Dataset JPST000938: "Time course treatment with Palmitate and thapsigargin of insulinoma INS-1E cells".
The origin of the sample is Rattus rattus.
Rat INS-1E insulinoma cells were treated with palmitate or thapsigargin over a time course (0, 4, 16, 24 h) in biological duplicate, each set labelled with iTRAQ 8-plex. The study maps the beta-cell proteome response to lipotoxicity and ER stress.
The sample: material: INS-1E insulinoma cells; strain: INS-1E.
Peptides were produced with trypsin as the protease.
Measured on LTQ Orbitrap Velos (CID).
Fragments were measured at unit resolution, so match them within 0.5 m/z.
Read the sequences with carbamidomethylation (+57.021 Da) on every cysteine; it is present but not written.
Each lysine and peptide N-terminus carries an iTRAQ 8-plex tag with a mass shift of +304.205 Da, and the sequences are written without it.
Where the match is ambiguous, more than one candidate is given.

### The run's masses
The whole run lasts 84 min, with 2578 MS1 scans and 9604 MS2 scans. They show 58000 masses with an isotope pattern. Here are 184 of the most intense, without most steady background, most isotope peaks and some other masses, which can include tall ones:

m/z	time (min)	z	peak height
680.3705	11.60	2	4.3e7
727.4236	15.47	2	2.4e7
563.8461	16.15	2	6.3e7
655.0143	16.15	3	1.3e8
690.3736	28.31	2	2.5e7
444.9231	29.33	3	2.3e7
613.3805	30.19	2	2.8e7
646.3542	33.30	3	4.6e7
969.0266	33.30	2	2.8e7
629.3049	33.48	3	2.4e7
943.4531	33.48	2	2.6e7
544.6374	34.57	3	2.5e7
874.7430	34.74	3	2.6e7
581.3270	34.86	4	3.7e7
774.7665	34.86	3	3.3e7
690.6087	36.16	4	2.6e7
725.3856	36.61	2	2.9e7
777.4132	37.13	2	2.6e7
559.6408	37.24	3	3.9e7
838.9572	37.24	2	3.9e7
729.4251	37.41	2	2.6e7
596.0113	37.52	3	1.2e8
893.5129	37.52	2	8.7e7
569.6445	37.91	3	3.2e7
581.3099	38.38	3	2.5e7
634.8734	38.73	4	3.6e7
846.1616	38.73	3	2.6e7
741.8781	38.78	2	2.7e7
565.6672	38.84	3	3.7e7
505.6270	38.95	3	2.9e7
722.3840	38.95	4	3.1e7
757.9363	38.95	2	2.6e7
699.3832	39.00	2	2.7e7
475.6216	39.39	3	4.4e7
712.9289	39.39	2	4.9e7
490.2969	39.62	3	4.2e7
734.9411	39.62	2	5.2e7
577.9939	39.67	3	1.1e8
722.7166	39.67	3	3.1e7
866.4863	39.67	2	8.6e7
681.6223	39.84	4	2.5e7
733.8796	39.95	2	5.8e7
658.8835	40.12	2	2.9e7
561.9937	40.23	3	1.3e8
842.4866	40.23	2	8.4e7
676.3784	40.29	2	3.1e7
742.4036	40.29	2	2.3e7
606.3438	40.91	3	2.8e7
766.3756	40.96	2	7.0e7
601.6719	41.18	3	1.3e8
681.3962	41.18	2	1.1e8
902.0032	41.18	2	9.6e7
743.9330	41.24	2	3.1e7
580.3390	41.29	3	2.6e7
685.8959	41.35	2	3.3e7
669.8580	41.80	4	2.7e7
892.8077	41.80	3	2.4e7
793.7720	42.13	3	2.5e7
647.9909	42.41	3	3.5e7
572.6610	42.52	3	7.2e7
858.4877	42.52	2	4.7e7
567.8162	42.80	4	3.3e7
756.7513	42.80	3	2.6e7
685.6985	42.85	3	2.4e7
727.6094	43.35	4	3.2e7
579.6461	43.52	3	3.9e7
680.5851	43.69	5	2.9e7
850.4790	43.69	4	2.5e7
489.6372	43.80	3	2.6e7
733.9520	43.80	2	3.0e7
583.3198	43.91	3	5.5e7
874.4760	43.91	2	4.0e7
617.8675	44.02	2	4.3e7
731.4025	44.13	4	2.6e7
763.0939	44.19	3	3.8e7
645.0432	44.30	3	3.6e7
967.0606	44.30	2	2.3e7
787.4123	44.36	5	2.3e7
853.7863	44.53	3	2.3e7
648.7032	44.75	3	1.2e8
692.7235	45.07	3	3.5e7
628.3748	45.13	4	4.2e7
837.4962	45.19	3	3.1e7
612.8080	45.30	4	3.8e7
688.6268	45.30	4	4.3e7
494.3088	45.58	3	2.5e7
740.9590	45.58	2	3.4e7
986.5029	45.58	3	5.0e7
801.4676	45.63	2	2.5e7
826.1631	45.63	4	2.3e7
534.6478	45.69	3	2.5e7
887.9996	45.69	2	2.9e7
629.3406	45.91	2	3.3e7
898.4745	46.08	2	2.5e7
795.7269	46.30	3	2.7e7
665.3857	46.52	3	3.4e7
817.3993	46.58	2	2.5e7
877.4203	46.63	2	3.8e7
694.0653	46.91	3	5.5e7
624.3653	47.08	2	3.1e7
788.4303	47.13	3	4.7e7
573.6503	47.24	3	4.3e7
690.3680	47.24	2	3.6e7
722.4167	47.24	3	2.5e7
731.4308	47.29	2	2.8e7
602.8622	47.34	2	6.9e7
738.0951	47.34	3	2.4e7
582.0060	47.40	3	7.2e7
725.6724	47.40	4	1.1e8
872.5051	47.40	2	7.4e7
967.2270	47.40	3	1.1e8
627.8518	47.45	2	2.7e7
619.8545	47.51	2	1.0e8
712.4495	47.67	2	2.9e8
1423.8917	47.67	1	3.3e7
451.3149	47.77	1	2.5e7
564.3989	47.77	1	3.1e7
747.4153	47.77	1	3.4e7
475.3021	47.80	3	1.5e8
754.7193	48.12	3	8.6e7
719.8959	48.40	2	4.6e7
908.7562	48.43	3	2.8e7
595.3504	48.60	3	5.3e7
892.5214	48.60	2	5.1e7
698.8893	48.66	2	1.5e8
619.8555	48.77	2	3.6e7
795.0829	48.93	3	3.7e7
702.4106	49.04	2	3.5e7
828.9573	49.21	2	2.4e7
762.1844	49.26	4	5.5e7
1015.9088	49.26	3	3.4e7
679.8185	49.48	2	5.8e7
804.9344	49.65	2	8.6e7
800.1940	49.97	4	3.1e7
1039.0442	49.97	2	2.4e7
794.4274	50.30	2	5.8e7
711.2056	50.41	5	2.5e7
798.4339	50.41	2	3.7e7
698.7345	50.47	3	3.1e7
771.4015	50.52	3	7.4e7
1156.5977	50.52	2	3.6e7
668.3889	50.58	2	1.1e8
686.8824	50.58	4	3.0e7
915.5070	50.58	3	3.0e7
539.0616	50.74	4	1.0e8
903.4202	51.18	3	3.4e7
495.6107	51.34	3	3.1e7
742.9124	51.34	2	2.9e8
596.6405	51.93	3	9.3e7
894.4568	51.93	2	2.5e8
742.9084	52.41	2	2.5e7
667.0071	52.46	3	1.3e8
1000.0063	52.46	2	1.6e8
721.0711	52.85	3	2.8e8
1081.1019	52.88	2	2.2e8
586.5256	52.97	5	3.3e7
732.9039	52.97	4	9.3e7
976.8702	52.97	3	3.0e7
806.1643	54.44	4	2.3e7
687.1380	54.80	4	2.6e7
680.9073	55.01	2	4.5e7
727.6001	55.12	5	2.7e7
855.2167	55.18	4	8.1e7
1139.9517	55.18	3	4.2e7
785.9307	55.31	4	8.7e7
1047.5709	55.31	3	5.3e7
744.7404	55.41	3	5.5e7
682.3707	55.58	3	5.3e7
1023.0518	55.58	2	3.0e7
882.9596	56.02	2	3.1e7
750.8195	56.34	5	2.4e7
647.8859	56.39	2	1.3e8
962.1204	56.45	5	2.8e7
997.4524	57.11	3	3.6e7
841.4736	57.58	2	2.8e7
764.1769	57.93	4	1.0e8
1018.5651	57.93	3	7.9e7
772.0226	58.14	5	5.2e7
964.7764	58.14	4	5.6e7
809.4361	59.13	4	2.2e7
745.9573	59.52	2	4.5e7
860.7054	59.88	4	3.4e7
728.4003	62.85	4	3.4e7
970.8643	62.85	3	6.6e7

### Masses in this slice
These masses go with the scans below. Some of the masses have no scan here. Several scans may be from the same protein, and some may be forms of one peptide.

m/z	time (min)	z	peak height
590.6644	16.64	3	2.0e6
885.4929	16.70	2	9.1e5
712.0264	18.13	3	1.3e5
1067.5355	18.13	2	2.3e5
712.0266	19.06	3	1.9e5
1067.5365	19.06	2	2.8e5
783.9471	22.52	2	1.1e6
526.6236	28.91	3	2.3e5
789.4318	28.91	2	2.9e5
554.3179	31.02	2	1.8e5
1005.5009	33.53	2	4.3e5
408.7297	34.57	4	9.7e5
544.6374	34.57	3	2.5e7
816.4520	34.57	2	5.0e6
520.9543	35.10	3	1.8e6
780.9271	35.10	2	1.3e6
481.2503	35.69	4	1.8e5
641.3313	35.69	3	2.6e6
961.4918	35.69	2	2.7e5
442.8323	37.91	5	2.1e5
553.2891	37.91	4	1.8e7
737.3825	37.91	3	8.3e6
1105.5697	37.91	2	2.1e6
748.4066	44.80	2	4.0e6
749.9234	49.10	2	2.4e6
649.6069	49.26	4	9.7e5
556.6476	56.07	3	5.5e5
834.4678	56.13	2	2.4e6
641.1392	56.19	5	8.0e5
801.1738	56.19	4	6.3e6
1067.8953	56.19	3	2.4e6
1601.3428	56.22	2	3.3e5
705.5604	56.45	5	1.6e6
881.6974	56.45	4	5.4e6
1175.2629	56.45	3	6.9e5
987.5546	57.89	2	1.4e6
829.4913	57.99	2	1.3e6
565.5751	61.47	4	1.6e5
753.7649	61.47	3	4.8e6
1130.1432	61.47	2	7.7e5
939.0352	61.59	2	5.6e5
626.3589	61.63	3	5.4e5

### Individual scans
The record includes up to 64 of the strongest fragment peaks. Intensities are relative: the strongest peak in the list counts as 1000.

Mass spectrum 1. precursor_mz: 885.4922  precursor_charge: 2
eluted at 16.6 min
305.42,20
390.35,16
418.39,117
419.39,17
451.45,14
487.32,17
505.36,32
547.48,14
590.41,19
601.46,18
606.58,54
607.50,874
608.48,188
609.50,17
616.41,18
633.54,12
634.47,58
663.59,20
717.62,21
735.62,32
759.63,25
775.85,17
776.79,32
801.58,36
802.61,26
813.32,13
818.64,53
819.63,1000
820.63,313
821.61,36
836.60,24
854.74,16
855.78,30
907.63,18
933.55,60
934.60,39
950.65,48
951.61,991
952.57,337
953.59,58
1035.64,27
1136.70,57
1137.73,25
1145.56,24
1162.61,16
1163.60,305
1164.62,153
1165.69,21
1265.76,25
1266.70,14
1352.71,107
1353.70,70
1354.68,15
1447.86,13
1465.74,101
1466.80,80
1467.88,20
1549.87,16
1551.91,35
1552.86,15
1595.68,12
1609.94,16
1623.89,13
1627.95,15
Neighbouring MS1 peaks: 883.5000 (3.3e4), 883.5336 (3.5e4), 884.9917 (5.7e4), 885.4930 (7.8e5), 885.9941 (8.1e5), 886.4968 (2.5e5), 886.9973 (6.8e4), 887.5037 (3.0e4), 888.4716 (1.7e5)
Fragment matches:
y2+ 607.50
y4+ 819.63
y6+ 1035.64
y7+ 1136.70
y8+ 1265.76
y9+ 1352.71
b1+ 418.39
b2+ 505.36
b3+ 634.47
b4+ 735.62
b5+ 836.60
b6+ 951.61
b8+ 1163.60
y4-H2O+ 801.58
b3-H2O+ 616.41
b4-H2O+ 717.62
b5-H2O+ 818.64
b6-H2O+ 933.55
b8-H2O+ 1145.56
a1+ 390.35
a3+ 606.58
b1+ 13C 419.39
y2+ 13C 608.48
y4+ 13C 820.63
b6+ 13C 952.57
y7+ 13C 1137.73
b8+ 13C 1164.62
y8+ 13C 1266.70
y9+ 13C 1353.70
Hits:
  LSETTDPDKR: near certain, 99%
Source protein: Cysteine--tRNA ligase, cytoplasmic (Cars1, A6HYC6, Rattus norvegicus)

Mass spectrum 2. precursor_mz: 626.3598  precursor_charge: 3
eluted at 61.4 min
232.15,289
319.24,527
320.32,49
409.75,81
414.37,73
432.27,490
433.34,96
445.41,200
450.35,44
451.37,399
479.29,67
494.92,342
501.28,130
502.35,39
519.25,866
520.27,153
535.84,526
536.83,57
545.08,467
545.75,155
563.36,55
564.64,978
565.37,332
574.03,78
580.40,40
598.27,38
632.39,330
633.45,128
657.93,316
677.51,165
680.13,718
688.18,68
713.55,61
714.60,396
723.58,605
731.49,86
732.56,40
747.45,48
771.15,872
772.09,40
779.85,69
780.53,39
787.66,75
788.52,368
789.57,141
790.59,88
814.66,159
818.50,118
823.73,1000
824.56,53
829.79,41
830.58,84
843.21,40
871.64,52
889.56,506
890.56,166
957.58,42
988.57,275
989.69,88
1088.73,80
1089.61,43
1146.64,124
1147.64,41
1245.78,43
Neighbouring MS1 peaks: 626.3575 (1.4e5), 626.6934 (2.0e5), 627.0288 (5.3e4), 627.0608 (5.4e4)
Fragment matches:
y2+ 232.15
y3+ 319.24
y4+ 432.27
y5+ 519.25
y6+ 632.39
y7+ 731.49
y8+ 788.52
y9+ 889.56
y9++ 445.41
y10++ 494.92
b4+ 747.45
b5+ 818.50
b5++ 409.75
b8++ 545.08
b9+ 1146.64
b9++ 574.03
b10+ 1245.78
b11++ 680.13
b12++ 723.58
b14++ 823.73
y5-H2O+ 501.28
b12-H2O++ 714.60
b13-H2O++ 771.15
b14-H2O++ 814.66
b15-H2O++ 843.21
y10+ or b7+ 988.57
y4+ 13C 433.34
y5+ 13C 520.27
y6+ 13C 633.45
y7+ 13C 732.56
y8+ 13C 789.57
y9+ 13C 890.56
b9+ 13C 1147.64
Hits:
  ALEEAAVTGVLSLSGR: near certain, 99%
Source protein: Leucine rich repeats and calponin homology domain containing 3 (Lrch3, D3ZWD1, Rattus norvegicus)

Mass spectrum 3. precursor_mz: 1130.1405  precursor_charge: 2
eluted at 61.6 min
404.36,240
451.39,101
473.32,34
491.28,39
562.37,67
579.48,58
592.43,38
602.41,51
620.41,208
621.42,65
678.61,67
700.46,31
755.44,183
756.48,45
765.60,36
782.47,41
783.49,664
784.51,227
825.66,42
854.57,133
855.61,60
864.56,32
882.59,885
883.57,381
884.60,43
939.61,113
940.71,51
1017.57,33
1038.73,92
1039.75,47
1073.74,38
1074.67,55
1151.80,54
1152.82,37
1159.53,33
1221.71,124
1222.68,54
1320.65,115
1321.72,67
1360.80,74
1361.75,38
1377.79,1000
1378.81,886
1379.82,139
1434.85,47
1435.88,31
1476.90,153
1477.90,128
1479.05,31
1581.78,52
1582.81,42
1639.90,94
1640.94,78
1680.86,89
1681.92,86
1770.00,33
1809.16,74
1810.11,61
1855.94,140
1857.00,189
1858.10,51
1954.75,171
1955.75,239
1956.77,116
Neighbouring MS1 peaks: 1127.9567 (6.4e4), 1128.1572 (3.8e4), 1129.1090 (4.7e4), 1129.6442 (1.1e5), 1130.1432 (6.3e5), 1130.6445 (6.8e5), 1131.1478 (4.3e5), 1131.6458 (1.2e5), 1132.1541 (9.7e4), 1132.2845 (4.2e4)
Fragment matches:
y1+ 451.39
y2+ 579.48
y3+ 678.61
y4+ 825.66
y5+ 939.61
y6+ 1038.73
y7+ 1151.80
y9+ 1377.79
y10+ 1476.90
y11+ 1639.90
y13+ 1855.94
b1+ 404.36
b2+ 491.28
b3+ 620.41
b4+ 783.49
b5+ 882.59
b8+ 1221.71
b9+ 1320.65
b10+ 1434.85
b11+ 1581.78
b12+ 1680.86
b13+ 1809.16
y2-NH3+ 562.37
y9-NH3+ 1360.80
b2-H2O+ 473.32
b3-H2O+ 602.41
b4-H2O+ 765.60
b5-H2O+ 864.56
a3+ 592.43
a4+ 755.44
a5+ 854.57
b3+ 13C 621.42
b4+ 13C 784.51
b5+ 13C 883.57
y5+ 13C 940.71
y6+ 13C 1039.75
y7+ 13C 1152.82
b8+ 13C 1222.68
b9+ 13C 1321.72
y9-NH3+ 13C 1361.75
y9+ 13C 1378.81
b10+ 13C 1435.88
y10+ 13C 1477.90
b11+ 13C 1582.81
y11+ 13C 1640.94
b12+ 13C 1681.92
b13+ 13C 1810.11
y13+ 13C 1857.00
Hits:
  VSEYVPEIVNFVQK: near certain, 99%
Source protein: Cysteine--tRNA ligase, cytoplasmic (Cars1, A6HYC6, Rattus norvegicus)

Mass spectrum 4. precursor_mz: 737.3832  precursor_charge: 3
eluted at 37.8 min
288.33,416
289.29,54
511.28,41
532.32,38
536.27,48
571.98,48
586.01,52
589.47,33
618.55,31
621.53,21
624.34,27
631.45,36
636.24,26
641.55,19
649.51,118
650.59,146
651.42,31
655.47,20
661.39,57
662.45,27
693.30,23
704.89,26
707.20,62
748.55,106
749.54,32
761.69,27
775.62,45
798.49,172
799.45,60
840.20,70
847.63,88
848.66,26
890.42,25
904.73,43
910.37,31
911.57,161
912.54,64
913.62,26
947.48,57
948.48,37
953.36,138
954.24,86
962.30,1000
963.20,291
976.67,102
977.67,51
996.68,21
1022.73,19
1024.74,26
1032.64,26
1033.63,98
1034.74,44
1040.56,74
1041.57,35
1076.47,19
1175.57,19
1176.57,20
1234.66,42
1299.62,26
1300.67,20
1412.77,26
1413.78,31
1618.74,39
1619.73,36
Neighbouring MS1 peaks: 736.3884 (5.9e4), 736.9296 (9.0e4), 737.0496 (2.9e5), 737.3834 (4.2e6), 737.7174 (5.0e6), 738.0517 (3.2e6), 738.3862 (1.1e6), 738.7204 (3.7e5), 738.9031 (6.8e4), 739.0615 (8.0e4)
Fragment matches:
y2+ 288.33
y4+ 532.32
y5+ 661.39
y6+ 798.49
y7+ 911.57
y8+ 1040.56
y9++ 589.47
y10+ 1234.66
b3+ 536.27
b4+ 649.51
b5+ 748.55
b6+ 847.63
b7+ 976.67
b8+ 1033.63
b9++ 586.01
b10++ 650.59
b11+ 1412.77
b11++ 707.20
b12++ 775.62
b13++ 840.20
b14++ 904.73
b15++ 962.30
b4-H2O+ 631.45
b15-H2O++ 953.36
a4+ 621.53
y5+ 13C 662.45
b5+ 13C 749.54
y6+ 13C 799.45
b6+ 13C 848.66
y7+ 13C 912.54
b7+ 13C 977.67
b8+ 13C 1034.74
y8+ 13C 1041.57
Hits:
  SGSIVVEGHELHEEDIR: near certain, 99%
Source protein: Isoleucine--tRNA ligase, cytoplasmic (Iars1, F1LS86, Rattus norvegicus)

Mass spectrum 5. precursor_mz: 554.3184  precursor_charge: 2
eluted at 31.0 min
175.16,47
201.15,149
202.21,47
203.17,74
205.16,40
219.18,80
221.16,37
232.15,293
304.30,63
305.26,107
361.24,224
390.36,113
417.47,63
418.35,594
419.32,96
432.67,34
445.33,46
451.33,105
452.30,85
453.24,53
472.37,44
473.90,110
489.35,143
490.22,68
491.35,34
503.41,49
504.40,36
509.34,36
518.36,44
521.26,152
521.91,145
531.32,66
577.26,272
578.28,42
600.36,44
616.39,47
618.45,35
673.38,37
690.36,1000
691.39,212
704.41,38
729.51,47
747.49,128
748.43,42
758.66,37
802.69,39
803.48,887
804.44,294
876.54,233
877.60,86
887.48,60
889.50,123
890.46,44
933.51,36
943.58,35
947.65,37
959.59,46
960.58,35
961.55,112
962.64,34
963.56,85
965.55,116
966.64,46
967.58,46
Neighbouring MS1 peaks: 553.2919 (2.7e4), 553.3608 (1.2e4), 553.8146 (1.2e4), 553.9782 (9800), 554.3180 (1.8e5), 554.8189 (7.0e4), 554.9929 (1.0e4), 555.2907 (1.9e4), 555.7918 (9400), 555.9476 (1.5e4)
Fragment matches:
y1+ 175.16
y2+ 232.15
y3+ 361.24
y5+ 577.26
y6+ 690.36
b1+ 418.35
b2+ 531.32
b3+ 618.45
b4+ 747.49
b5+ 876.54
b6+ 933.51
y6-NH3+ 673.38
b3-H2O+ 600.36
b4-H2O+ 729.51
a1+ 390.36
a2+ 503.41
b1+ 13C 419.32
y5+ 13C 578.28
y6+ 13C 691.39
b4+ 13C 748.43
b5+ 13C 877.60
Hits:
  ILSEEGR: toss-up, 50%
  LLSEEGR: toss-up, 50%
The sequence fits with Ile and with Leu.
Source protein: Voltage-gated potassium channel subunit beta-2 (Kcnab2, P62483, Rattus norvegicus)

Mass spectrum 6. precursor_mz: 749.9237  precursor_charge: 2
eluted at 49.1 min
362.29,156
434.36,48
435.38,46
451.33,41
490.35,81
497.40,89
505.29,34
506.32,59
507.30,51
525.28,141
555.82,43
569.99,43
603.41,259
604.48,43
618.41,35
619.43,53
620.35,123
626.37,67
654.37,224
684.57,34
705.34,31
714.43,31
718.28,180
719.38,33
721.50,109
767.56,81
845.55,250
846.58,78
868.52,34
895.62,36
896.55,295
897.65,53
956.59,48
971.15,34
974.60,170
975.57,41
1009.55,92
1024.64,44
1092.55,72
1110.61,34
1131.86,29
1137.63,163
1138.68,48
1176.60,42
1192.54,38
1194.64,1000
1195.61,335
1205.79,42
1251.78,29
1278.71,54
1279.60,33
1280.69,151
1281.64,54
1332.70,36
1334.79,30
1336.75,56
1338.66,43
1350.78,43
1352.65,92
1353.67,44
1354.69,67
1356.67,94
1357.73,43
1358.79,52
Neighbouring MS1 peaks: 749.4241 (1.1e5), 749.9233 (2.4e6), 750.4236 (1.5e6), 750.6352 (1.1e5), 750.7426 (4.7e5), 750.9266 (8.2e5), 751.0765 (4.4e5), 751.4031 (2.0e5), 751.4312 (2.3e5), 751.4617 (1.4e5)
Fragment matches:
y4+ 490.35
y5+ 603.41
y7+ 845.55
y8+ 974.60
y9+ 1137.63
b1+ 362.29
b2+ 525.28
b3+ 654.37
b4+ 767.56
b5+ 896.55
b6+ 1009.55
b7+ 1110.61
y6-H2O+ 714.43
y8-H2O+ 956.59
b7-H2O+ 1092.55
b8-H2O+ 1205.79
a2+ 497.40
a3+ 626.37
a5+ 868.52
y5+ 13C 604.48
y7+ 13C 846.58
b5+ 13C 897.65
y8+ 13C 975.57
y9+ 13C 1138.68
Hits:
  GYELEITITR: near certain, 99%
Source protein: Isoleucine--tRNA ligase, cytoplasmic (Iars1, F1LS86, Rattus norvegicus)

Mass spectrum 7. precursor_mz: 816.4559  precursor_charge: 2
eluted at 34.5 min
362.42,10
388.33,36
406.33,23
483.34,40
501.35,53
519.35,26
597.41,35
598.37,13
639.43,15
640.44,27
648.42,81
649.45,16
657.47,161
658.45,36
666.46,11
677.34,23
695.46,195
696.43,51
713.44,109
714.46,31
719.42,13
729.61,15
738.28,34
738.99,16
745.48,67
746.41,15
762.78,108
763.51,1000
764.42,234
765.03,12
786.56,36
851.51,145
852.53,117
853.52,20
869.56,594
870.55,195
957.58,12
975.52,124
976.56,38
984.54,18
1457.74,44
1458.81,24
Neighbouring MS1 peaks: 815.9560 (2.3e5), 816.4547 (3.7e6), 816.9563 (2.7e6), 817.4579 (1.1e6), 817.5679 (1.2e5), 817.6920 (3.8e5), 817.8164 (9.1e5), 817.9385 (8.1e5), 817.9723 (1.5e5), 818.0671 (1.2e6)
Fragment matches:
y5+ 657.47
y7+ 869.56
b1+ 406.33
b2+ 519.35
b3+ 648.42
b4+ 763.51
b6+ 975.52
b10+ 1457.74
y5-NH3+ 640.44
y7-H2O+ 851.51
b2-H2O+ 501.35
b4-H2O+ 745.48
b6-H2O+ 957.58
b3+ 13C 649.45
y5+ 13C 658.45
b4+ 13C 764.42
y7+ 13C 870.55
b6+ 13C 976.56
b10+ 13C 1458.81
Hits:
  TLEDPDLNVRR: near certain, 99%
Source protein: Cullin-associated NEDD8-dissociated protein 1 (Cand1, P97536, Rattus norvegicus)

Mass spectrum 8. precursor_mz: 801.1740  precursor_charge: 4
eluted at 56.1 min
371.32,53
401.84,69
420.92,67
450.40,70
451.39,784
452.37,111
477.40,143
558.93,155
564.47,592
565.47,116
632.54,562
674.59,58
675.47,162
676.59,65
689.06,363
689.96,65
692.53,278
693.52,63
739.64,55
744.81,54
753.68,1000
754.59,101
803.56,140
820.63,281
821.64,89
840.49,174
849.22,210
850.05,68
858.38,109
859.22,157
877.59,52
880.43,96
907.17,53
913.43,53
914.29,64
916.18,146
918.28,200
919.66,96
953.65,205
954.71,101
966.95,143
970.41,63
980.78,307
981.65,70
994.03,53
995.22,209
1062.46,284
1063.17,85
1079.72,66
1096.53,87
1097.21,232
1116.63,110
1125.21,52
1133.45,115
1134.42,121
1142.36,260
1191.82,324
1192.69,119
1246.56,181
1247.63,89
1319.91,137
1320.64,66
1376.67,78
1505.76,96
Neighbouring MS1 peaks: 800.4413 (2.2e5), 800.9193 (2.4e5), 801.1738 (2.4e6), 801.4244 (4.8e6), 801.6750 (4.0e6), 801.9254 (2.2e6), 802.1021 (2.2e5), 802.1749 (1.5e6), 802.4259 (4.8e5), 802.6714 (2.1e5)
Fragment matches:
y1+ 451.39
y2+ 564.47
y3+ 692.53
y4+ 820.63
y5+ 919.66
y6+ 1079.72
y11++ 849.22
y12++ 913.43
y13++ 970.41
y15++ 1125.21
b4++ 371.32
b5++ 420.92
b6+ 953.65
b6++ 477.40
b7++ 558.93
b8++ 632.54
b9++ 689.06
b10+ 1505.76
b10++ 753.68
b12++ 858.38
b13++ 916.18
b14++ 980.78
b15++ 1062.46
b16++ 1142.36
b17++ 1191.82
b19++ 1319.91
y3-H2O+ 674.59
y3-NH3+ 675.47
y4-NH3+ 803.56
b13-H2O++ 907.17
y1+ 13C 452.37
y2+ 13C 565.47
y3-NH3+ 13C 676.59
y3+ 13C 693.52
y4+ 13C 821.64
b6+ 13C 954.71
Hits:
  HGLEVIYM[Oxidation]IEPIDEYCVQQLK: near certain, 99%
Source protein: Heat shock protein HSP 90-alpha (Hsp90aa1, P82995, Rattus norvegicus)

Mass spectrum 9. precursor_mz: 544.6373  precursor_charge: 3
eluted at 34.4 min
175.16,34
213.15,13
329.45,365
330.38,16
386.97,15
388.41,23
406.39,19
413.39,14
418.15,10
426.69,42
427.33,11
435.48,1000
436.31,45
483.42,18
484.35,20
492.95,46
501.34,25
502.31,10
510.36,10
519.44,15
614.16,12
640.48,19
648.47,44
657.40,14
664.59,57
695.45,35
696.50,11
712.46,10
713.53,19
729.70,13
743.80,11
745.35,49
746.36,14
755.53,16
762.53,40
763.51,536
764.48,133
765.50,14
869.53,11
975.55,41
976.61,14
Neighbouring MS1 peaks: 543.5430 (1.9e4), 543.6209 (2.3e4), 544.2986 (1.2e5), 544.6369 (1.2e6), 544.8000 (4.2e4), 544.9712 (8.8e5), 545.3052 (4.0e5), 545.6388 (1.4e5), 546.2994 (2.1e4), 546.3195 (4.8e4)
The same neutral mass as scan 7, in a different charge state and at about the same time. Recurring here: that scan's b3+, b4+, b6+ and y7+.
Fragment matches:
y1+ 175.16
y5++ 329.45
y7+ 869.53
y7++ 435.48
y8++ 492.95
b3+ 648.47
b4+ 763.51
b6+ 975.55
b2-H2O+ 501.34
b2-H2O+ 13C 502.31
b4+ 13C 764.48
b6+ 13C 976.61
Hits:
  TLEDPDLNVRR: near certain, 99%
Source protein: Cullin-associated NEDD8-dissociated protein 1 (Cand1, P97536, Rattus norvegicus)

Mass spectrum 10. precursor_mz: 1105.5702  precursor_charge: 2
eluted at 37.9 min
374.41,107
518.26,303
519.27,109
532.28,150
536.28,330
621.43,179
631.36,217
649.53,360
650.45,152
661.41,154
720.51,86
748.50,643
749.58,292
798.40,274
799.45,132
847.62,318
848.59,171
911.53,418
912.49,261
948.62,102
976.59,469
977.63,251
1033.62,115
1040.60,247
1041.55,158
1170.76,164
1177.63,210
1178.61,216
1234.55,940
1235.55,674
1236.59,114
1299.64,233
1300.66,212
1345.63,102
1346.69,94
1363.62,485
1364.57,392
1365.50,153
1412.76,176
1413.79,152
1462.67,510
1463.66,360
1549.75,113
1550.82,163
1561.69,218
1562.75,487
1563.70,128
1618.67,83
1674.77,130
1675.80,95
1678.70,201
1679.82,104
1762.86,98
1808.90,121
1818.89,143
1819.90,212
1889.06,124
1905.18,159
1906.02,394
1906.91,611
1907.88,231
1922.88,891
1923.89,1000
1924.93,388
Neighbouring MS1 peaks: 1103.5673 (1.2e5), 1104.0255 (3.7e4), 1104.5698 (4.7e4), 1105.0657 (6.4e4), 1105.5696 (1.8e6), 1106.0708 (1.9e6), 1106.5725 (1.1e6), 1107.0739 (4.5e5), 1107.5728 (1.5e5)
The same neutral mass as scan 4, in a different charge state and at about the same time. The peaks in common include scan 4's b8+, b11+, y4+, y5+, y6+, y7+, y8+ and y10+.
Fragment matches:
y4+ 532.28
y5+ 661.41
y6+ 798.40
y7+ 911.53
y8+ 1040.60
y9+ 1177.63
y10+ 1234.55
y11+ 1363.62
y12+ 1462.67
y13+ 1561.69
y14+ 1674.77
y16+ 1818.89
b3+ 536.28
b4+ 649.53
b5+ 748.50
b6+ 847.62
b7+ 976.59
b8+ 1033.62
b9+ 1170.76
b10+ 1299.64
b11+ 1412.76
b12+ 1549.75
b13+ 1678.70
b15+ 1922.88
y11-H2O+ 1345.63
b3-H2O+ 518.26
b4-H2O+ 631.36
a4+ 621.43
a5+ 720.51
a7+ 948.62
b3-H2O+ 13C 519.27
b4+ 13C 650.45
b5+ 13C 749.58
y6+ 13C 799.45
b6+ 13C 848.59
y7+ 13C 912.49
b7+ 13C 977.63
y8+ 13C 1041.55
y10+ 13C 1235.55
b10+ 13C 1300.66
y11-H2O+ 13C 1346.69
y11+ 13C 1364.57
b11+ 13C 1413.79
y12+ 13C 1463.66
y14+ 13C 1675.80
b13+ 13C 1679.82
b15+ 13C 1923.89
Hits:
  SGSIVVEGHELHEEDIR: near certain, 99%
Source protein: Isoleucine--tRNA ligase, cytoplasmic (Iars1, F1LS86, Rattus norvegicus)

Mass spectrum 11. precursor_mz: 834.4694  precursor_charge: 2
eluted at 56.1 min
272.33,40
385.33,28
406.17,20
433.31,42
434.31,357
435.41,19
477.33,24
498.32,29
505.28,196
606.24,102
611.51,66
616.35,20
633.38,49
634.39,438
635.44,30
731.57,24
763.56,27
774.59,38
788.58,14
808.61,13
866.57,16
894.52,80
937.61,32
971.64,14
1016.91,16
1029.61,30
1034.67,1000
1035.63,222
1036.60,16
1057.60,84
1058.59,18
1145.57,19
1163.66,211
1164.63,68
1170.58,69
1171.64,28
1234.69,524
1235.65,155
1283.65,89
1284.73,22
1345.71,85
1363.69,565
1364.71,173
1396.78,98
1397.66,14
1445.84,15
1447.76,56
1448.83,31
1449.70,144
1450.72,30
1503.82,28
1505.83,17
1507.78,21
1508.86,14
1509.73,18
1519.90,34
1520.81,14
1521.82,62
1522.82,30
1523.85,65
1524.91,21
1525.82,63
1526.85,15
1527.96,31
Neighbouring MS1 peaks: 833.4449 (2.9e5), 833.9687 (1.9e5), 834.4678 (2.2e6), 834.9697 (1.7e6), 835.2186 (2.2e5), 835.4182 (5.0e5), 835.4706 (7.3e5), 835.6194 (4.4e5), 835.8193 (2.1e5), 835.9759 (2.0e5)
Fragment matches:
y2+ 272.33
y3+ 385.33
y4+ 498.32
y5+ 611.51
y6+ 774.59
y7+ 937.61
y8+ 1034.67
y9+ 1163.66
y10+ 1234.69
b1+ 434.31
b2+ 505.28
b3+ 634.39
b4+ 731.57
b5+ 894.52
b6+ 1057.60
b7+ 1170.58
b8+ 1283.65
b9+ 1396.78
b3-H2O+ 616.35
a1+ 406.17
a2+ 477.33
a3+ 606.24
a6+ 1029.61
b1+ 13C 435.41
b3+ 13C 635.44
y8+ 13C 1035.63
b6+ 13C 1058.59
y9+ 13C 1164.63
b7+ 13C 1171.64
y10+ 13C 1235.65
b8+ 13C 1284.73
b9+ 13C 1397.66
Hits:
  EAEPYYLLLPR: near certain, 99%
Source protein: Autophagy protein 5 (Atg5, Q3MQ06, Rattus norvegicus)

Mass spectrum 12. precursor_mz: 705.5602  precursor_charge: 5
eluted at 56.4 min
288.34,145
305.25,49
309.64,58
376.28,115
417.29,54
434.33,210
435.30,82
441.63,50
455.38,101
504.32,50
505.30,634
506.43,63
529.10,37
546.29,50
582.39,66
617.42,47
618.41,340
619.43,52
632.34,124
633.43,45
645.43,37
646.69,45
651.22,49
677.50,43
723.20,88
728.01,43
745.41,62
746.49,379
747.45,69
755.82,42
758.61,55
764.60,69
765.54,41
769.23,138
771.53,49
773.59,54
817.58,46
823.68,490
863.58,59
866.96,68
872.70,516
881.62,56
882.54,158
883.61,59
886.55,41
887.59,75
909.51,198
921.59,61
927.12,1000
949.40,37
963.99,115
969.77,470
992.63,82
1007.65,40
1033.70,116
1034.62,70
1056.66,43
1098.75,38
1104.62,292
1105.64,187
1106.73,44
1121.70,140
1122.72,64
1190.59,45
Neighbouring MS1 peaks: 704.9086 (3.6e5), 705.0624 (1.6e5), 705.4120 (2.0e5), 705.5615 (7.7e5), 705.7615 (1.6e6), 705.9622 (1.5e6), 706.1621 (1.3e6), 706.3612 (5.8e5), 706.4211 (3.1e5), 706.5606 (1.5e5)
Fragment matches:
y2+ 288.34
y3+ 435.30
y4+ 582.39
y7+ 882.54
y12++ 887.59
y16+++ 769.23
y18+++ 872.70
y19+++ 927.12
y20+++ 969.77
b1+ 434.33
b2+ 505.30
b3+ 618.41
b4+ 746.49
b5+ 909.51
b5++ 455.38
b6+ 1056.66
y3-H2O+ 417.29
b2+ 13C 506.43
b3+ 13C 619.43
b4+ 13C 747.45
y7+ 13C 883.61
Hits:
  EALQYFYFLRDEKDSQGENM[Oxidation]FLR: near certain, 99%
Source protein: Nuclear pore complex protein Nup93 (Nup93, Q66HC5, Rattus norvegicus)

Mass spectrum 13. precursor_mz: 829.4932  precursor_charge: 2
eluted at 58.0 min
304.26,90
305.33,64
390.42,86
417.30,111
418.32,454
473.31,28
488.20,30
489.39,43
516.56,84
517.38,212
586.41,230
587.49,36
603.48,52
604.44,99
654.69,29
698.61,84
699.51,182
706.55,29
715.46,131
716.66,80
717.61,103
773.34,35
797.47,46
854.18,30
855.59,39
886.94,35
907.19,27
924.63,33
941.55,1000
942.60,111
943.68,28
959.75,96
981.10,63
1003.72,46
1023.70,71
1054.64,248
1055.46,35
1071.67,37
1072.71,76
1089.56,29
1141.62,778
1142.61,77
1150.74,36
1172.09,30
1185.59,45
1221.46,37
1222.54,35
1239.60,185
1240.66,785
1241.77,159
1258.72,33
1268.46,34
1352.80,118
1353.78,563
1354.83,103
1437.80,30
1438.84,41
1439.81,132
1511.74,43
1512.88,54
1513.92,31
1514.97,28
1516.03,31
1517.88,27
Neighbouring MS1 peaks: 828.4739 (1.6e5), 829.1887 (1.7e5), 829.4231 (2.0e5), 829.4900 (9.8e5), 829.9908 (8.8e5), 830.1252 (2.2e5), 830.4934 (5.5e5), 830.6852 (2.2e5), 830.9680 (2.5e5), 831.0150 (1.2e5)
Fragment matches:
y4+ 473.31
y6+ 715.46
y8+ 941.55
y9+ 1054.64
y10+ 1141.62
y11+ 1240.66
b1+ 418.32
b2+ 517.38
b3+ 604.44
b4+ 717.61
b7+ 1072.71
b4-H2O+ 699.51
b10-H2O+ 1352.80
b10-NH3+ 1353.78
a1+ 390.42
a2+ 489.39
y5+ or b3-H2O+ 586.41
y8+ 13C 942.60
y9+ 13C 1055.46
y10+ 13C 1142.61
y11+ 13C 1241.77
b10-NH3+ 13C 1354.83
Hits:
  LVSLPEEIGQLR: near certain, 99%
Source protein: Leucine rich repeats and calponin homology domain containing 3 (Lrch3, D3ZWD1, Rattus norvegicus)

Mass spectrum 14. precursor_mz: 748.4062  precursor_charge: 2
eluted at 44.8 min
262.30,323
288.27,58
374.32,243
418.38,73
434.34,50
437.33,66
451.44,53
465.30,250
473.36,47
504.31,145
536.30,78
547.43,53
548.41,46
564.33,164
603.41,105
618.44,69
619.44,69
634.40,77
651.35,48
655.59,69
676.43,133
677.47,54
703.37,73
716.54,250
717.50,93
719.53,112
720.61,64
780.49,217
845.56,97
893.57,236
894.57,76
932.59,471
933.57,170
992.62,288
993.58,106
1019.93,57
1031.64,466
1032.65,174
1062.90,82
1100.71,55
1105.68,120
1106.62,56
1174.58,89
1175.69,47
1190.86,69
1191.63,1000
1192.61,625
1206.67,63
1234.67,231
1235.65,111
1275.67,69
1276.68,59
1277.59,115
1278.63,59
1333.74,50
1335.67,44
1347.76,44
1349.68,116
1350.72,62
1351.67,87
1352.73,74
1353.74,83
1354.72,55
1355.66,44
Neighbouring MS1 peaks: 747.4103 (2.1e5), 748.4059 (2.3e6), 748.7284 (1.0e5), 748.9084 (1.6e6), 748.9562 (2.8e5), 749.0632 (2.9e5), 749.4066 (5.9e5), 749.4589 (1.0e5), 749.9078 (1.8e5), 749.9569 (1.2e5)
Fragment matches:
y2+ 262.30
y4+ 504.31
y5+ 603.41
y6+ 716.54
y7+ 845.56
y8+ 932.59
y9+ 1031.64
b1+ 465.30
b2+ 564.33
b3+ 651.35
b4+ 780.49
b5+ 893.57
b6+ 992.62
b7+ 1105.68
b8+ 1234.67
y3-NH3+ 374.32
b3-NH3+ 634.40
a1+ 437.33
a2+ 536.30
a8+ 1206.67
y6+ 13C 717.50
b5+ 13C 894.57
y8+ 13C 933.57
b6+ 13C 993.58
y9+ 13C 1032.65
b7+ 13C 1106.62
b8+ 13C 1235.65
Hits:
  CVSELVIESR: near certain, 99%
Source protein: Nuclear pore complex protein Nup93 (Nup93, Q66HC5, Rattus norvegicus)

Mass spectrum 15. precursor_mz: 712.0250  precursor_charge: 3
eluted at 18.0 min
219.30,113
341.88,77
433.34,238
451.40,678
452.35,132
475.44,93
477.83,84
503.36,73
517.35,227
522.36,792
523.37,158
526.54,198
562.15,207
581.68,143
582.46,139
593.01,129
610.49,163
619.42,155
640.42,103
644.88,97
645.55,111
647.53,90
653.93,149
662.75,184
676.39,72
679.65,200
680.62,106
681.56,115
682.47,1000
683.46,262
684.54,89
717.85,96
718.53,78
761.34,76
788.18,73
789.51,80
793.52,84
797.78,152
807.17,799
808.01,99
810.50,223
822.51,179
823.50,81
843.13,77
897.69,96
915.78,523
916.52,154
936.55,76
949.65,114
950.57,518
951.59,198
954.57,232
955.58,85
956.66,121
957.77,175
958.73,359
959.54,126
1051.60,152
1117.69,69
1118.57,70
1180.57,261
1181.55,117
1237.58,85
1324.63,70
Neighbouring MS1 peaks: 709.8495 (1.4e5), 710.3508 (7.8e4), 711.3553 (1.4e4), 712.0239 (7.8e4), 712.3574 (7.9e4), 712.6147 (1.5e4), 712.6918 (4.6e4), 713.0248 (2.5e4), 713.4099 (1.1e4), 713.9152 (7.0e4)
Fragment matches:
y1+ 451.40
y2+ 522.36
y3+ 682.47
y3++ 341.88
y4+ 810.50
y5+ 897.69
y6+ 954.57
y6++ 477.83
y8++ 593.01
b1+ 433.34
b4+ 822.51
b5+ 950.57
b6+ 1051.60
b6++ 526.54
b7+ 1180.57
b8+ 1237.58
b8++ 619.42
b9+ 1324.63
b9++ 662.75
b11++ 807.17
y4-NH3+ 793.52
y6-H2O+ 936.55
b6-H2O++ 517.35
b8-H2O++ 610.49
b9-H2O++ 653.93
y1+ 13C 452.35
y2+ 13C 523.37
y3+ 13C 683.46
b4+ 13C 823.50
b5+ 13C 951.59
y6+ 13C 955.58
b7+ 13C 1181.55
Hits:
  QEM[Oxidation]LQTEGSQCAK: near certain, 99%
Source protein: V-type proton ATPase subunit H (Atp6v1h, A0A8I5ZWI2, Rattus norvegicus)

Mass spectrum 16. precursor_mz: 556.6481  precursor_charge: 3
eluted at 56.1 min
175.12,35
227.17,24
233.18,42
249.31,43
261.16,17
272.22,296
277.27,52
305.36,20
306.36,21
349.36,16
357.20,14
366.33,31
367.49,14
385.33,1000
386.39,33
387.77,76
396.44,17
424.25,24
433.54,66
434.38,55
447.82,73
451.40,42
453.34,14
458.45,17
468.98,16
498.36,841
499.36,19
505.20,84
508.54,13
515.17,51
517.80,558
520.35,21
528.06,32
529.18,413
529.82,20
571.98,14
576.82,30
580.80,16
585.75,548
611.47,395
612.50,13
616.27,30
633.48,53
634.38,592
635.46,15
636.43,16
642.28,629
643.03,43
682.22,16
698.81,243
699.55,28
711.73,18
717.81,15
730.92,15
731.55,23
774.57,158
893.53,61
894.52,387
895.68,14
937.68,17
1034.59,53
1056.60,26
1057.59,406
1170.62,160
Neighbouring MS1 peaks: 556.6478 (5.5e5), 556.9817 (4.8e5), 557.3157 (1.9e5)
The same neutral mass as scan 11, in a different charge state and at about the same time. Recurring here: that scan's b6+, b7+, y2+, y3+, y4+, y5+, y6+ and y8+.
Fragment matches:
y1+ 175.12
y2+ 272.22
y3+ 385.33
y4+ 498.36
y5+ 611.47
y5++ 306.36
y6+ 774.57
y6++ 387.77
y8+ 1034.59
y8++ 517.80
b2+ 505.20
b3+ 634.38
b4+ 731.55
b5+ 894.52
b5++ 447.82
b6+ 1057.59
b6++ 529.18
b7+ 1170.62
b7++ 585.75
b8++ 642.28
b9++ 698.81
b6-H2O++ 520.35
b7-H2O++ 576.82
b8-H2O++ 633.48
y3+ 13C 386.39
y4+ 13C 499.36
y5+ 13C 612.50
b3+ 13C 635.46
b5+ 13C 895.68
Hits:
  EAEPYYLLLPR: near certain, 99%
Source protein: Autophagy protein 5 (Atg5, Q3MQ06, Rattus norvegicus)

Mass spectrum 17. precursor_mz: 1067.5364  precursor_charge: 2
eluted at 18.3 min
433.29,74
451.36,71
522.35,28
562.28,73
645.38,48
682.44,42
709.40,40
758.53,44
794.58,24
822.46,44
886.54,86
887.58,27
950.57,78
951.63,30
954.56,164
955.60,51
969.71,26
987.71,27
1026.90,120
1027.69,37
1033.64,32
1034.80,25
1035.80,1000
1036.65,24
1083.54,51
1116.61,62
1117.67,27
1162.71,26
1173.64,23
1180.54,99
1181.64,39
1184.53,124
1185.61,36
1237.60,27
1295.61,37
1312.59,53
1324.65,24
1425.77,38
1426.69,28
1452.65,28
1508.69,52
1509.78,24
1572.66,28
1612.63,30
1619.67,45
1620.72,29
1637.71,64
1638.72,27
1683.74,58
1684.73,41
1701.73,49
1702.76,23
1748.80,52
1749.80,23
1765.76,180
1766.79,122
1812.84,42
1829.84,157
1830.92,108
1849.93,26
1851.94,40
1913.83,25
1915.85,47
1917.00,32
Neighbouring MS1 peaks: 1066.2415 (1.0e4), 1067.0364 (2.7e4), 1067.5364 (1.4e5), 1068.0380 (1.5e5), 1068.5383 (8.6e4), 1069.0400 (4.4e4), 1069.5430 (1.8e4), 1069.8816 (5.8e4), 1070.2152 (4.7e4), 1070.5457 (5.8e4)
The same neutral mass as scan 15, at another charge and at about the same time. Recurring here: that scan's b5+, b7+, b8+, b9+, y1+, y2+, y3+ and y6+.
Fragment matches:
y1+ 451.36
y2+ 522.35
y3+ 682.44
y6+ 954.56
y7+ 1083.54
y8+ 1184.53
y9+ 1312.59
y10+ 1425.77
y11+ 1572.66
y12+ 1701.73
b2+ 562.28
b3+ 709.40
b4+ 822.46
b5+ 950.57
b7+ 1180.54
b8+ 1237.60
b9+ 1324.65
b10+ 1452.65
b11+ 1612.63
y9-NH3+ 1295.61
b6-H2O+ 1033.64
b5+ 13C 951.63
y6+ 13C 955.60
b6-H2O+ 13C 1034.80
b7+ 13C 1181.64
y8+ 13C 1185.61
y10+ 13C 1426.69
y12+ 13C 1702.76
Hits:
  QEM[Oxidation]LQTEGSQCAK: near certain, 99%
Source protein: V-type proton ATPase subunit H (Atp6v1h, A0A8I5ZWI2, Rattus norvegicus)

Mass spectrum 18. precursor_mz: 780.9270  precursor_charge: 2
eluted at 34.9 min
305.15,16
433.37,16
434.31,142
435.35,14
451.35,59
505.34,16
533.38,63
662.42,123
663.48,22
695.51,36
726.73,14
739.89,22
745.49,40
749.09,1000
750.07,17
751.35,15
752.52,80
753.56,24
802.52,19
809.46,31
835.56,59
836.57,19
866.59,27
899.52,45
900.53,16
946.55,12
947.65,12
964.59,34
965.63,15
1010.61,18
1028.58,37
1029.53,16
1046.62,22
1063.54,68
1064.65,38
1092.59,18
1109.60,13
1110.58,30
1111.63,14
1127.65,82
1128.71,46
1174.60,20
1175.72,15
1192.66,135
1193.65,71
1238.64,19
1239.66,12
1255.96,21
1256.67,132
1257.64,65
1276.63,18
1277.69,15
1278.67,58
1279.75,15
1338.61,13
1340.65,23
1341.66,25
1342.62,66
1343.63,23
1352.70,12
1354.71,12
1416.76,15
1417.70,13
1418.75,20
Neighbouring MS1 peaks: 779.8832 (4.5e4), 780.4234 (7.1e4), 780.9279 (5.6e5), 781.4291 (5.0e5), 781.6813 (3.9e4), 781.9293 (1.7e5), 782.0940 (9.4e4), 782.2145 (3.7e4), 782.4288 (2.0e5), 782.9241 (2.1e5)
Fragment matches:
y1+ 451.35
y3+ 695.51
y4+ 752.52
y5+ 899.52
y6+ 1028.58
y7+ 1127.65
b1+ 434.31
b2+ 533.38
b3+ 662.42
b4+ 809.46
b5+ 866.59
b1+ 13C 435.35
b3+ 13C 663.48
y4+ 13C 753.56
y5+ 13C 900.53
y6+ 13C 1029.53
y7+ 13C 1128.71
Hits:
  EVEM[Oxidation]GPFK: near certain, 99%
Source protein: Cullin-associated NEDD8-dissociated protein 1 (Cand1, P97536, Rattus norvegicus) (or a close relative)

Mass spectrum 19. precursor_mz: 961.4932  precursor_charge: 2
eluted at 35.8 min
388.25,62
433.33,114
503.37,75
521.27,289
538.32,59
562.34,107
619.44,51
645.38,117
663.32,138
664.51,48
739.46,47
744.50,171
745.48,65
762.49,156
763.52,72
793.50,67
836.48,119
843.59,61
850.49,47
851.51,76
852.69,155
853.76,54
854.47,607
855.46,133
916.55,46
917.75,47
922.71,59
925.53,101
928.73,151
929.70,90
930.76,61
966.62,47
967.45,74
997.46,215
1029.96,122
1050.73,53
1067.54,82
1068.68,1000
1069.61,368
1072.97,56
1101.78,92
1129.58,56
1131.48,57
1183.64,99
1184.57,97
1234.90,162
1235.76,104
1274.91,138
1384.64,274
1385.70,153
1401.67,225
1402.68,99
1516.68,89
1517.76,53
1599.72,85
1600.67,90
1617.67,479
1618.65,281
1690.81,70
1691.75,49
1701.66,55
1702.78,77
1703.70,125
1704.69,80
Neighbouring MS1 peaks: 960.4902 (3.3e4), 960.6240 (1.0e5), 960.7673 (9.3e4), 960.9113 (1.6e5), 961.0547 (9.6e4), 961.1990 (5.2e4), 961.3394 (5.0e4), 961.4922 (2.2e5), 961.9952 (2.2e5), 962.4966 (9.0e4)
Fragment matches:
y4+ 793.50
y6+ 997.46
y7+ 1068.68
y8+ 1183.64
y9+ 1401.67
y10+ 1516.68
b2+ 521.27
b3+ 739.46
b4+ 854.47
b5+ 925.53
b7+ 1129.58
b9+ 1690.81
y5-H2O+ 922.71
y7-H2O+ 1050.73
y9-NH3+ 1384.64
b2-H2O+ 503.37
b4-H2O+ 836.48
b4+ 13C 855.46
y7+ 13C 1069.61
y9-NH3+ 13C 1385.70
y9+ 13C 1402.68
y10+ 13C 1517.76
b9+ 13C 1691.75
Hits:
  TDW[Dioxidation]DAGFKEGR: very likely, 90%
Source protein: Nuclear cap-binding protein subunit 2 (Ncbp2, B1WC40, Rattus norvegicus)

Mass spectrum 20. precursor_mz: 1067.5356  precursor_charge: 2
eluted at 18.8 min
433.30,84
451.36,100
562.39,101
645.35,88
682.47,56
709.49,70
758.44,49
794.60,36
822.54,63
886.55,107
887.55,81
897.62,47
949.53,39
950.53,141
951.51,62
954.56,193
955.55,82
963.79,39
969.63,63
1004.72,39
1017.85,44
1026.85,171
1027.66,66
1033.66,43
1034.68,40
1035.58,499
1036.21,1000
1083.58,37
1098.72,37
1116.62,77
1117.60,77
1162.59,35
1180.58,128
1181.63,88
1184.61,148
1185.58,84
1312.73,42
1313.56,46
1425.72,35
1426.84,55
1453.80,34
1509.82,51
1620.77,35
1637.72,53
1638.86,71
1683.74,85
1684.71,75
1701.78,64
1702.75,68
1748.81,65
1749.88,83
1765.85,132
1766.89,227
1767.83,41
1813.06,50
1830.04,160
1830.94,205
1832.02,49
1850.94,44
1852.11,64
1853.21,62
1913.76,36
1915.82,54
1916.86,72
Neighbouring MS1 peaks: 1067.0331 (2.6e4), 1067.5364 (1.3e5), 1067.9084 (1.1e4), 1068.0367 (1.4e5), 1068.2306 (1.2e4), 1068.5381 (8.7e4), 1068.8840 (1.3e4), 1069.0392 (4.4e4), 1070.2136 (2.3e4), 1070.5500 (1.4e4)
Same precursor as scan 17. Shared peaks include that scan's y1+, y3+, y6+, y7+, y8+, y9+, y10+ and y12+.
Fragment matches:
y1+ 451.36
y3+ 682.47
y5+ 897.62
y6+ 954.56
y7+ 1083.58
y8+ 1184.61
y9+ 1312.73
y10+ 1425.72
y12+ 1701.78
b1+ 433.30
b2+ 562.39
b3+ 709.49
b4+ 822.54
b5+ 950.53
b7+ 1180.58
b12+ 1683.74
b6-H2O+ 1033.66
b7-H2O+ 1162.59
a4+ 794.60
b5+ 13C 951.51
y6+ 13C 955.55
b7+ 13C 1181.63
y8+ 13C 1185.58
b12+ 13C 1684.71
y12+ 13C 1702.75
Hits:
  QEM[Oxidation]LQTEGSQCAK: near certain, 99%
Source protein: V-type proton ATPase subunit H (Atp6v1h, A0A8I5ZWI2, Rattus norvegicus)

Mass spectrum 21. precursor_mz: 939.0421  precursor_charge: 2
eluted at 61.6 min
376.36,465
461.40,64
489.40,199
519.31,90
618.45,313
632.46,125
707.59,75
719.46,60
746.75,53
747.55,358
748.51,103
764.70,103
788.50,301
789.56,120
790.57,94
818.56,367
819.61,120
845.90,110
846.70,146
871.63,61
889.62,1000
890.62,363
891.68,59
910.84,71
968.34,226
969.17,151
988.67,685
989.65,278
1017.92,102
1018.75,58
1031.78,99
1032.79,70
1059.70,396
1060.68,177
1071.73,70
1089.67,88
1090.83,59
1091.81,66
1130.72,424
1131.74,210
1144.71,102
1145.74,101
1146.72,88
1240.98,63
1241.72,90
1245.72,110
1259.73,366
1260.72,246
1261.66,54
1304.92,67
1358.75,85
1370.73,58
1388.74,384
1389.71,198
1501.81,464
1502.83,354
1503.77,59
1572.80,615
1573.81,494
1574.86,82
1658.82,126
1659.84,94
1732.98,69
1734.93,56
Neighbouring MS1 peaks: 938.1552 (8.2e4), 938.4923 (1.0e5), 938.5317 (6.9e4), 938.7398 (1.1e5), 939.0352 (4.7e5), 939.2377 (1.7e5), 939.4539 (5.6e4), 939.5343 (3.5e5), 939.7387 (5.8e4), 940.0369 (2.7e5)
Same neutral mass as scan 2, in a different charge state and at about the same time. Recurring here: that scan's b4+, b5+, b9+, b10+, y5+, y6+ and y8+.
Fragment matches:
y5+ 519.31
y6+ 632.46
y8+ 788.50
y11+ 1059.70
y12+ 1130.72
y13+ 1259.73
y14+ 1388.74
y15+ 1501.81
b1+ 376.36
b2+ 489.40
b3+ 618.45
b4+ 747.55
b5+ 818.56
b8+ 1089.67
b9+ 1146.72
b10+ 1245.72
b11+ 1358.75
y13-H2O+ 1241.72
y14-H2O+ 1370.73
b8-H2O+ 1071.73
a2+ 461.40
a4+ 719.46
y9+ or b6+ 889.62
y10+ or b7+ 988.67
b4+ 13C 748.51
y8+ 13C 789.56
b5+ 13C 819.61
y11+ 13C 1060.68
b8+ 13C 1090.83
y12+ 13C 1131.74
y13+ 13C 1260.72
y14+ 13C 1389.71
y15+ 13C 1502.83
Hits:
  ALEEAAVTGVLSLSGR: very likely, 90%
Source protein: Leucine rich repeats and calponin homology domain containing 3 (Lrch3, D3ZWD1, Rattus norvegicus)

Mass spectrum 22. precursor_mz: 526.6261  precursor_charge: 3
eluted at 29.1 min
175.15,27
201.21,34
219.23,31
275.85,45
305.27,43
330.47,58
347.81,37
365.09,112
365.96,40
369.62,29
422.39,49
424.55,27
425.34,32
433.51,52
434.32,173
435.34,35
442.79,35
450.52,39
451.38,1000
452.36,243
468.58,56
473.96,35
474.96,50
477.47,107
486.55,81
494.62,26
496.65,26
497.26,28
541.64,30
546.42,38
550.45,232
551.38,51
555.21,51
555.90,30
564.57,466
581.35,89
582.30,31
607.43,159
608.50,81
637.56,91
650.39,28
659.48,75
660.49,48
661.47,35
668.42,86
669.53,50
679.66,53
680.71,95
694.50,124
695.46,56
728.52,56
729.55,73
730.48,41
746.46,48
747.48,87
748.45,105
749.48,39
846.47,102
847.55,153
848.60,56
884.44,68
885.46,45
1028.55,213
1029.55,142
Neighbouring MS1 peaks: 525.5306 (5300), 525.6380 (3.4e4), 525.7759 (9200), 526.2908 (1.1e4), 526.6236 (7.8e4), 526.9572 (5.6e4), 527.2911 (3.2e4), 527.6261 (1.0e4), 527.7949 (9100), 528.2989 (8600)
Fragment matches:
y1+ 451.38
y2+ 550.45
y3+ 607.43
y4+ 694.50
y4++ 347.81
b1+ 434.32
b2+ 581.35
b3+ 668.42
b5+ 884.44
b5++ 442.79
b6++ 486.55
b7+ 1028.55
b8++ 564.57
b3-H2O+ 650.39
b6-H2O++ 477.47
b1+ 13C 435.34
y1+ 13C 452.36
y2+ 13C 551.38
b2+ 13C 582.30
y3+ 13C 608.50
y4+ 13C 695.46
b5+ 13C 885.46
b7+ 13C 1029.55
Hits:
  EFSSESGVK: near certain, 99%
Source protein: Zinc finger protein 512B (Zfp512b, A0A8I6AJD9, Rattus norvegicus)

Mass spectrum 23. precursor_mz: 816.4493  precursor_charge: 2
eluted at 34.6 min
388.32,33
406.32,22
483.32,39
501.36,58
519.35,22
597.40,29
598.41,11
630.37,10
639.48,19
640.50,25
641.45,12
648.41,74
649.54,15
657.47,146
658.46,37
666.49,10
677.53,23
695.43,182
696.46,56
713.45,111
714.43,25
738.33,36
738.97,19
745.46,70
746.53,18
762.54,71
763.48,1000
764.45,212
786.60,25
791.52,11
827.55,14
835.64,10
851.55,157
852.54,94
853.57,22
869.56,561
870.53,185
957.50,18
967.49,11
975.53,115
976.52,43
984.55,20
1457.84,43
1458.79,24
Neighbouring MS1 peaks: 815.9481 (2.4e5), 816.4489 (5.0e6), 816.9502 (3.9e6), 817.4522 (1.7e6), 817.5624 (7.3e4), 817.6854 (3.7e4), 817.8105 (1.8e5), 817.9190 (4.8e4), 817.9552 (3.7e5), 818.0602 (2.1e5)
The same neutral mass as scan 9, in a different charge state and at about the same time. Recurring here: that scan's b3+, b4+, b6+ and y7+.
Fragment matches:
y5+ 657.47
y7+ 869.56
b1+ 406.32
b2+ 519.35
b3+ 648.41
b4+ 763.48
b6+ 975.53
b10+ 1457.84
y5-NH3+ 640.50
y7-H2O+ 851.55
b2-H2O+ 501.36
b4-H2O+ 745.46
b6-H2O+ 957.50
y5-NH3+ 13C 641.45
b3+ 13C 649.54
y5+ 13C 658.46
b4-H2O+ 13C 746.53
b4+ 13C 764.45
y7+ 13C 870.53
b6+ 13C 976.52
b10+ 13C 1458.79
Hits:
  TLEDPDLNVRR: near certain, 99%
Source protein: Cullin-associated NEDD8-dissociated protein 1 (Cand1, P97536, Rattus norvegicus)

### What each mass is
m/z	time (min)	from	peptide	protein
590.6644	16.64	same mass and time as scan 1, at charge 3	LSETTDPDKR	Cars1
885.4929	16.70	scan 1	LSETTDPDKR	Cars1
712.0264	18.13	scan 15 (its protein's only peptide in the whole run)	QEM[Oxidation]LQTEGSQCAK	Atp6v1h (rests on one peptide)
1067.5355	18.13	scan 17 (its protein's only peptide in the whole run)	QEM[Oxidation]LQTEGSQCAK	Atp6v1h (rests on one peptide)
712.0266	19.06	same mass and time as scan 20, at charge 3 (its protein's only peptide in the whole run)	QEM[Oxidation]LQTEGSQCAK	Atp6v1h (rests on one peptide)
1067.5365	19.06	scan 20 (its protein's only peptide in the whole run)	QEM[Oxidation]LQTEGSQCAK	Atp6v1h (rests on one peptide)
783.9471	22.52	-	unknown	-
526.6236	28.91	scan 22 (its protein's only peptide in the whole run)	EFSSESGVK	Zfp512b (rests on one peptide)
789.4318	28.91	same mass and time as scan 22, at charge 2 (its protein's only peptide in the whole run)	EFSSESGVK	Zfp512b (rests on one peptide)
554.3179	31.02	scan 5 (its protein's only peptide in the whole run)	ILSEEGR (I or L uncertain)	Kcnab2 (rests on one peptide)
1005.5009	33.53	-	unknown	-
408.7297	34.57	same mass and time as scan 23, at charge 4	TLEDPDLNVRR	Cand1
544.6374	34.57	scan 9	TLEDPDLNVRR	Cand1
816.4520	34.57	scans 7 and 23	TLEDPDLNVRR	Cand1
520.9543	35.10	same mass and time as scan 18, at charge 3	EVEM[Oxidation]GPFK	Cand1 (or a close relative)
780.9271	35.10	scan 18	EVEM[Oxidation]GPFK	Cand1 (or a close relative)
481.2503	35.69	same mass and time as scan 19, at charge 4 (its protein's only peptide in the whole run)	TDW[Dioxidation]DAGFKEGR	Ncbp2 (rests on one peptide)
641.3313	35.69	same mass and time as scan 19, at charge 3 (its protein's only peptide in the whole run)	TDW[Dioxidation]DAGFKEGR	Ncbp2 (rests on one peptide)
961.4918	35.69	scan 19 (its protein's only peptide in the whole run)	TDW[Dioxidation]DAGFKEGR	Ncbp2 (rests on one peptide)
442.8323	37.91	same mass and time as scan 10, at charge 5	SGSIVVEGHELHEEDIR	Iars1
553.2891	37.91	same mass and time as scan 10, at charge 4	SGSIVVEGHELHEEDIR	Iars1
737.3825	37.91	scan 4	SGSIVVEGHELHEEDIR	Iars1
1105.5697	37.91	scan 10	SGSIVVEGHELHEEDIR	Iars1
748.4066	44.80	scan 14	CVSELVIESR	Nup93
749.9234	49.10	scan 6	GYELEITITR	Iars1
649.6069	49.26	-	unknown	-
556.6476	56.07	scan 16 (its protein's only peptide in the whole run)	EAEPYYLLLPR	Atg5 (rests on one peptide)
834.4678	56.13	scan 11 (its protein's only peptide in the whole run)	EAEPYYLLLPR	Atg5 (rests on one peptide)
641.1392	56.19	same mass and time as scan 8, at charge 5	HGLEVIYM[Oxidation]IEPIDEYCVQQLK	Hsp90aa1
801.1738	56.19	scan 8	HGLEVIYM[Oxidation]IEPIDEYCVQQLK	Hsp90aa1
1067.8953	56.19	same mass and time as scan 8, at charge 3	HGLEVIYM[Oxidation]IEPIDEYCVQQLK	Hsp90aa1
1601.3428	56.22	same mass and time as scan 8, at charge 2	HGLEVIYM[Oxidation]IEPIDEYCVQQLK	Hsp90aa1
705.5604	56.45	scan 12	EALQYFYFLRDEKDSQGENM[Oxidation]FLR	Nup93
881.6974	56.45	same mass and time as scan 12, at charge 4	EALQYFYFLRDEKDSQGENM[Oxidation]FLR	Nup93
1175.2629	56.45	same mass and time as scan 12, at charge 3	EALQYFYFLRDEKDSQGENM[Oxidation]FLR	Nup93
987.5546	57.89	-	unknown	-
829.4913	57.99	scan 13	LVSLPEEIGQLR	Lrch3
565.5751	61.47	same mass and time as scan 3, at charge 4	VSEYVPEIVNFVQK	Cars1
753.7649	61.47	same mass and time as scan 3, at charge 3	VSEYVPEIVNFVQK	Cars1
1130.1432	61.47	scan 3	VSEYVPEIVNFVQK	Cars1
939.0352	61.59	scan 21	ALEEAAVTGVLSLSGR	Lrch3
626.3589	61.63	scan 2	ALEEAAVTGVLSLSGR	Lrch3

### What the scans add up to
- Scans 1 and 3: 2 peptides of Cysteine--tRNA ligase, cytoplasmic (Cars1, A6HYC6, Rattus norvegicus). These scans cover residues 223-232 and 324-337 of its 831 residues.
- Scans 2, 13 and 21: 2 peptides of Leucine rich repeats and calponin homology domain containing 3 (Lrch3, D3ZWD1, Rattus norvegicus). These scans cover residues 48-63 and 158-169 of its 791 residues.
- Scans 4, 6 and 10: 2 peptides of Isoleucine--tRNA ligase, cytoplasmic (Iars1, F1LS86, Rattus norvegicus). These scans cover residues 930-946 and 1062-1071 of its 1262 residues.
- Scans 7, 9, 18 and 23: 2 peptides of Cullin-associated NEDD8-dissociated protein 1 (Cand1, P97536, Rattus norvegicus). These scans cover residues 1014-1024 and 1065-1072 of its 1230 residues. 1 of the peptides could also come from a close relative.
- Scans 12 and 14: 2 peptides of Nuclear pore complex protein Nup93 (Nup93, Q66HC5, Rattus norvegicus). These scans cover residues 546-578 of its 819 residues.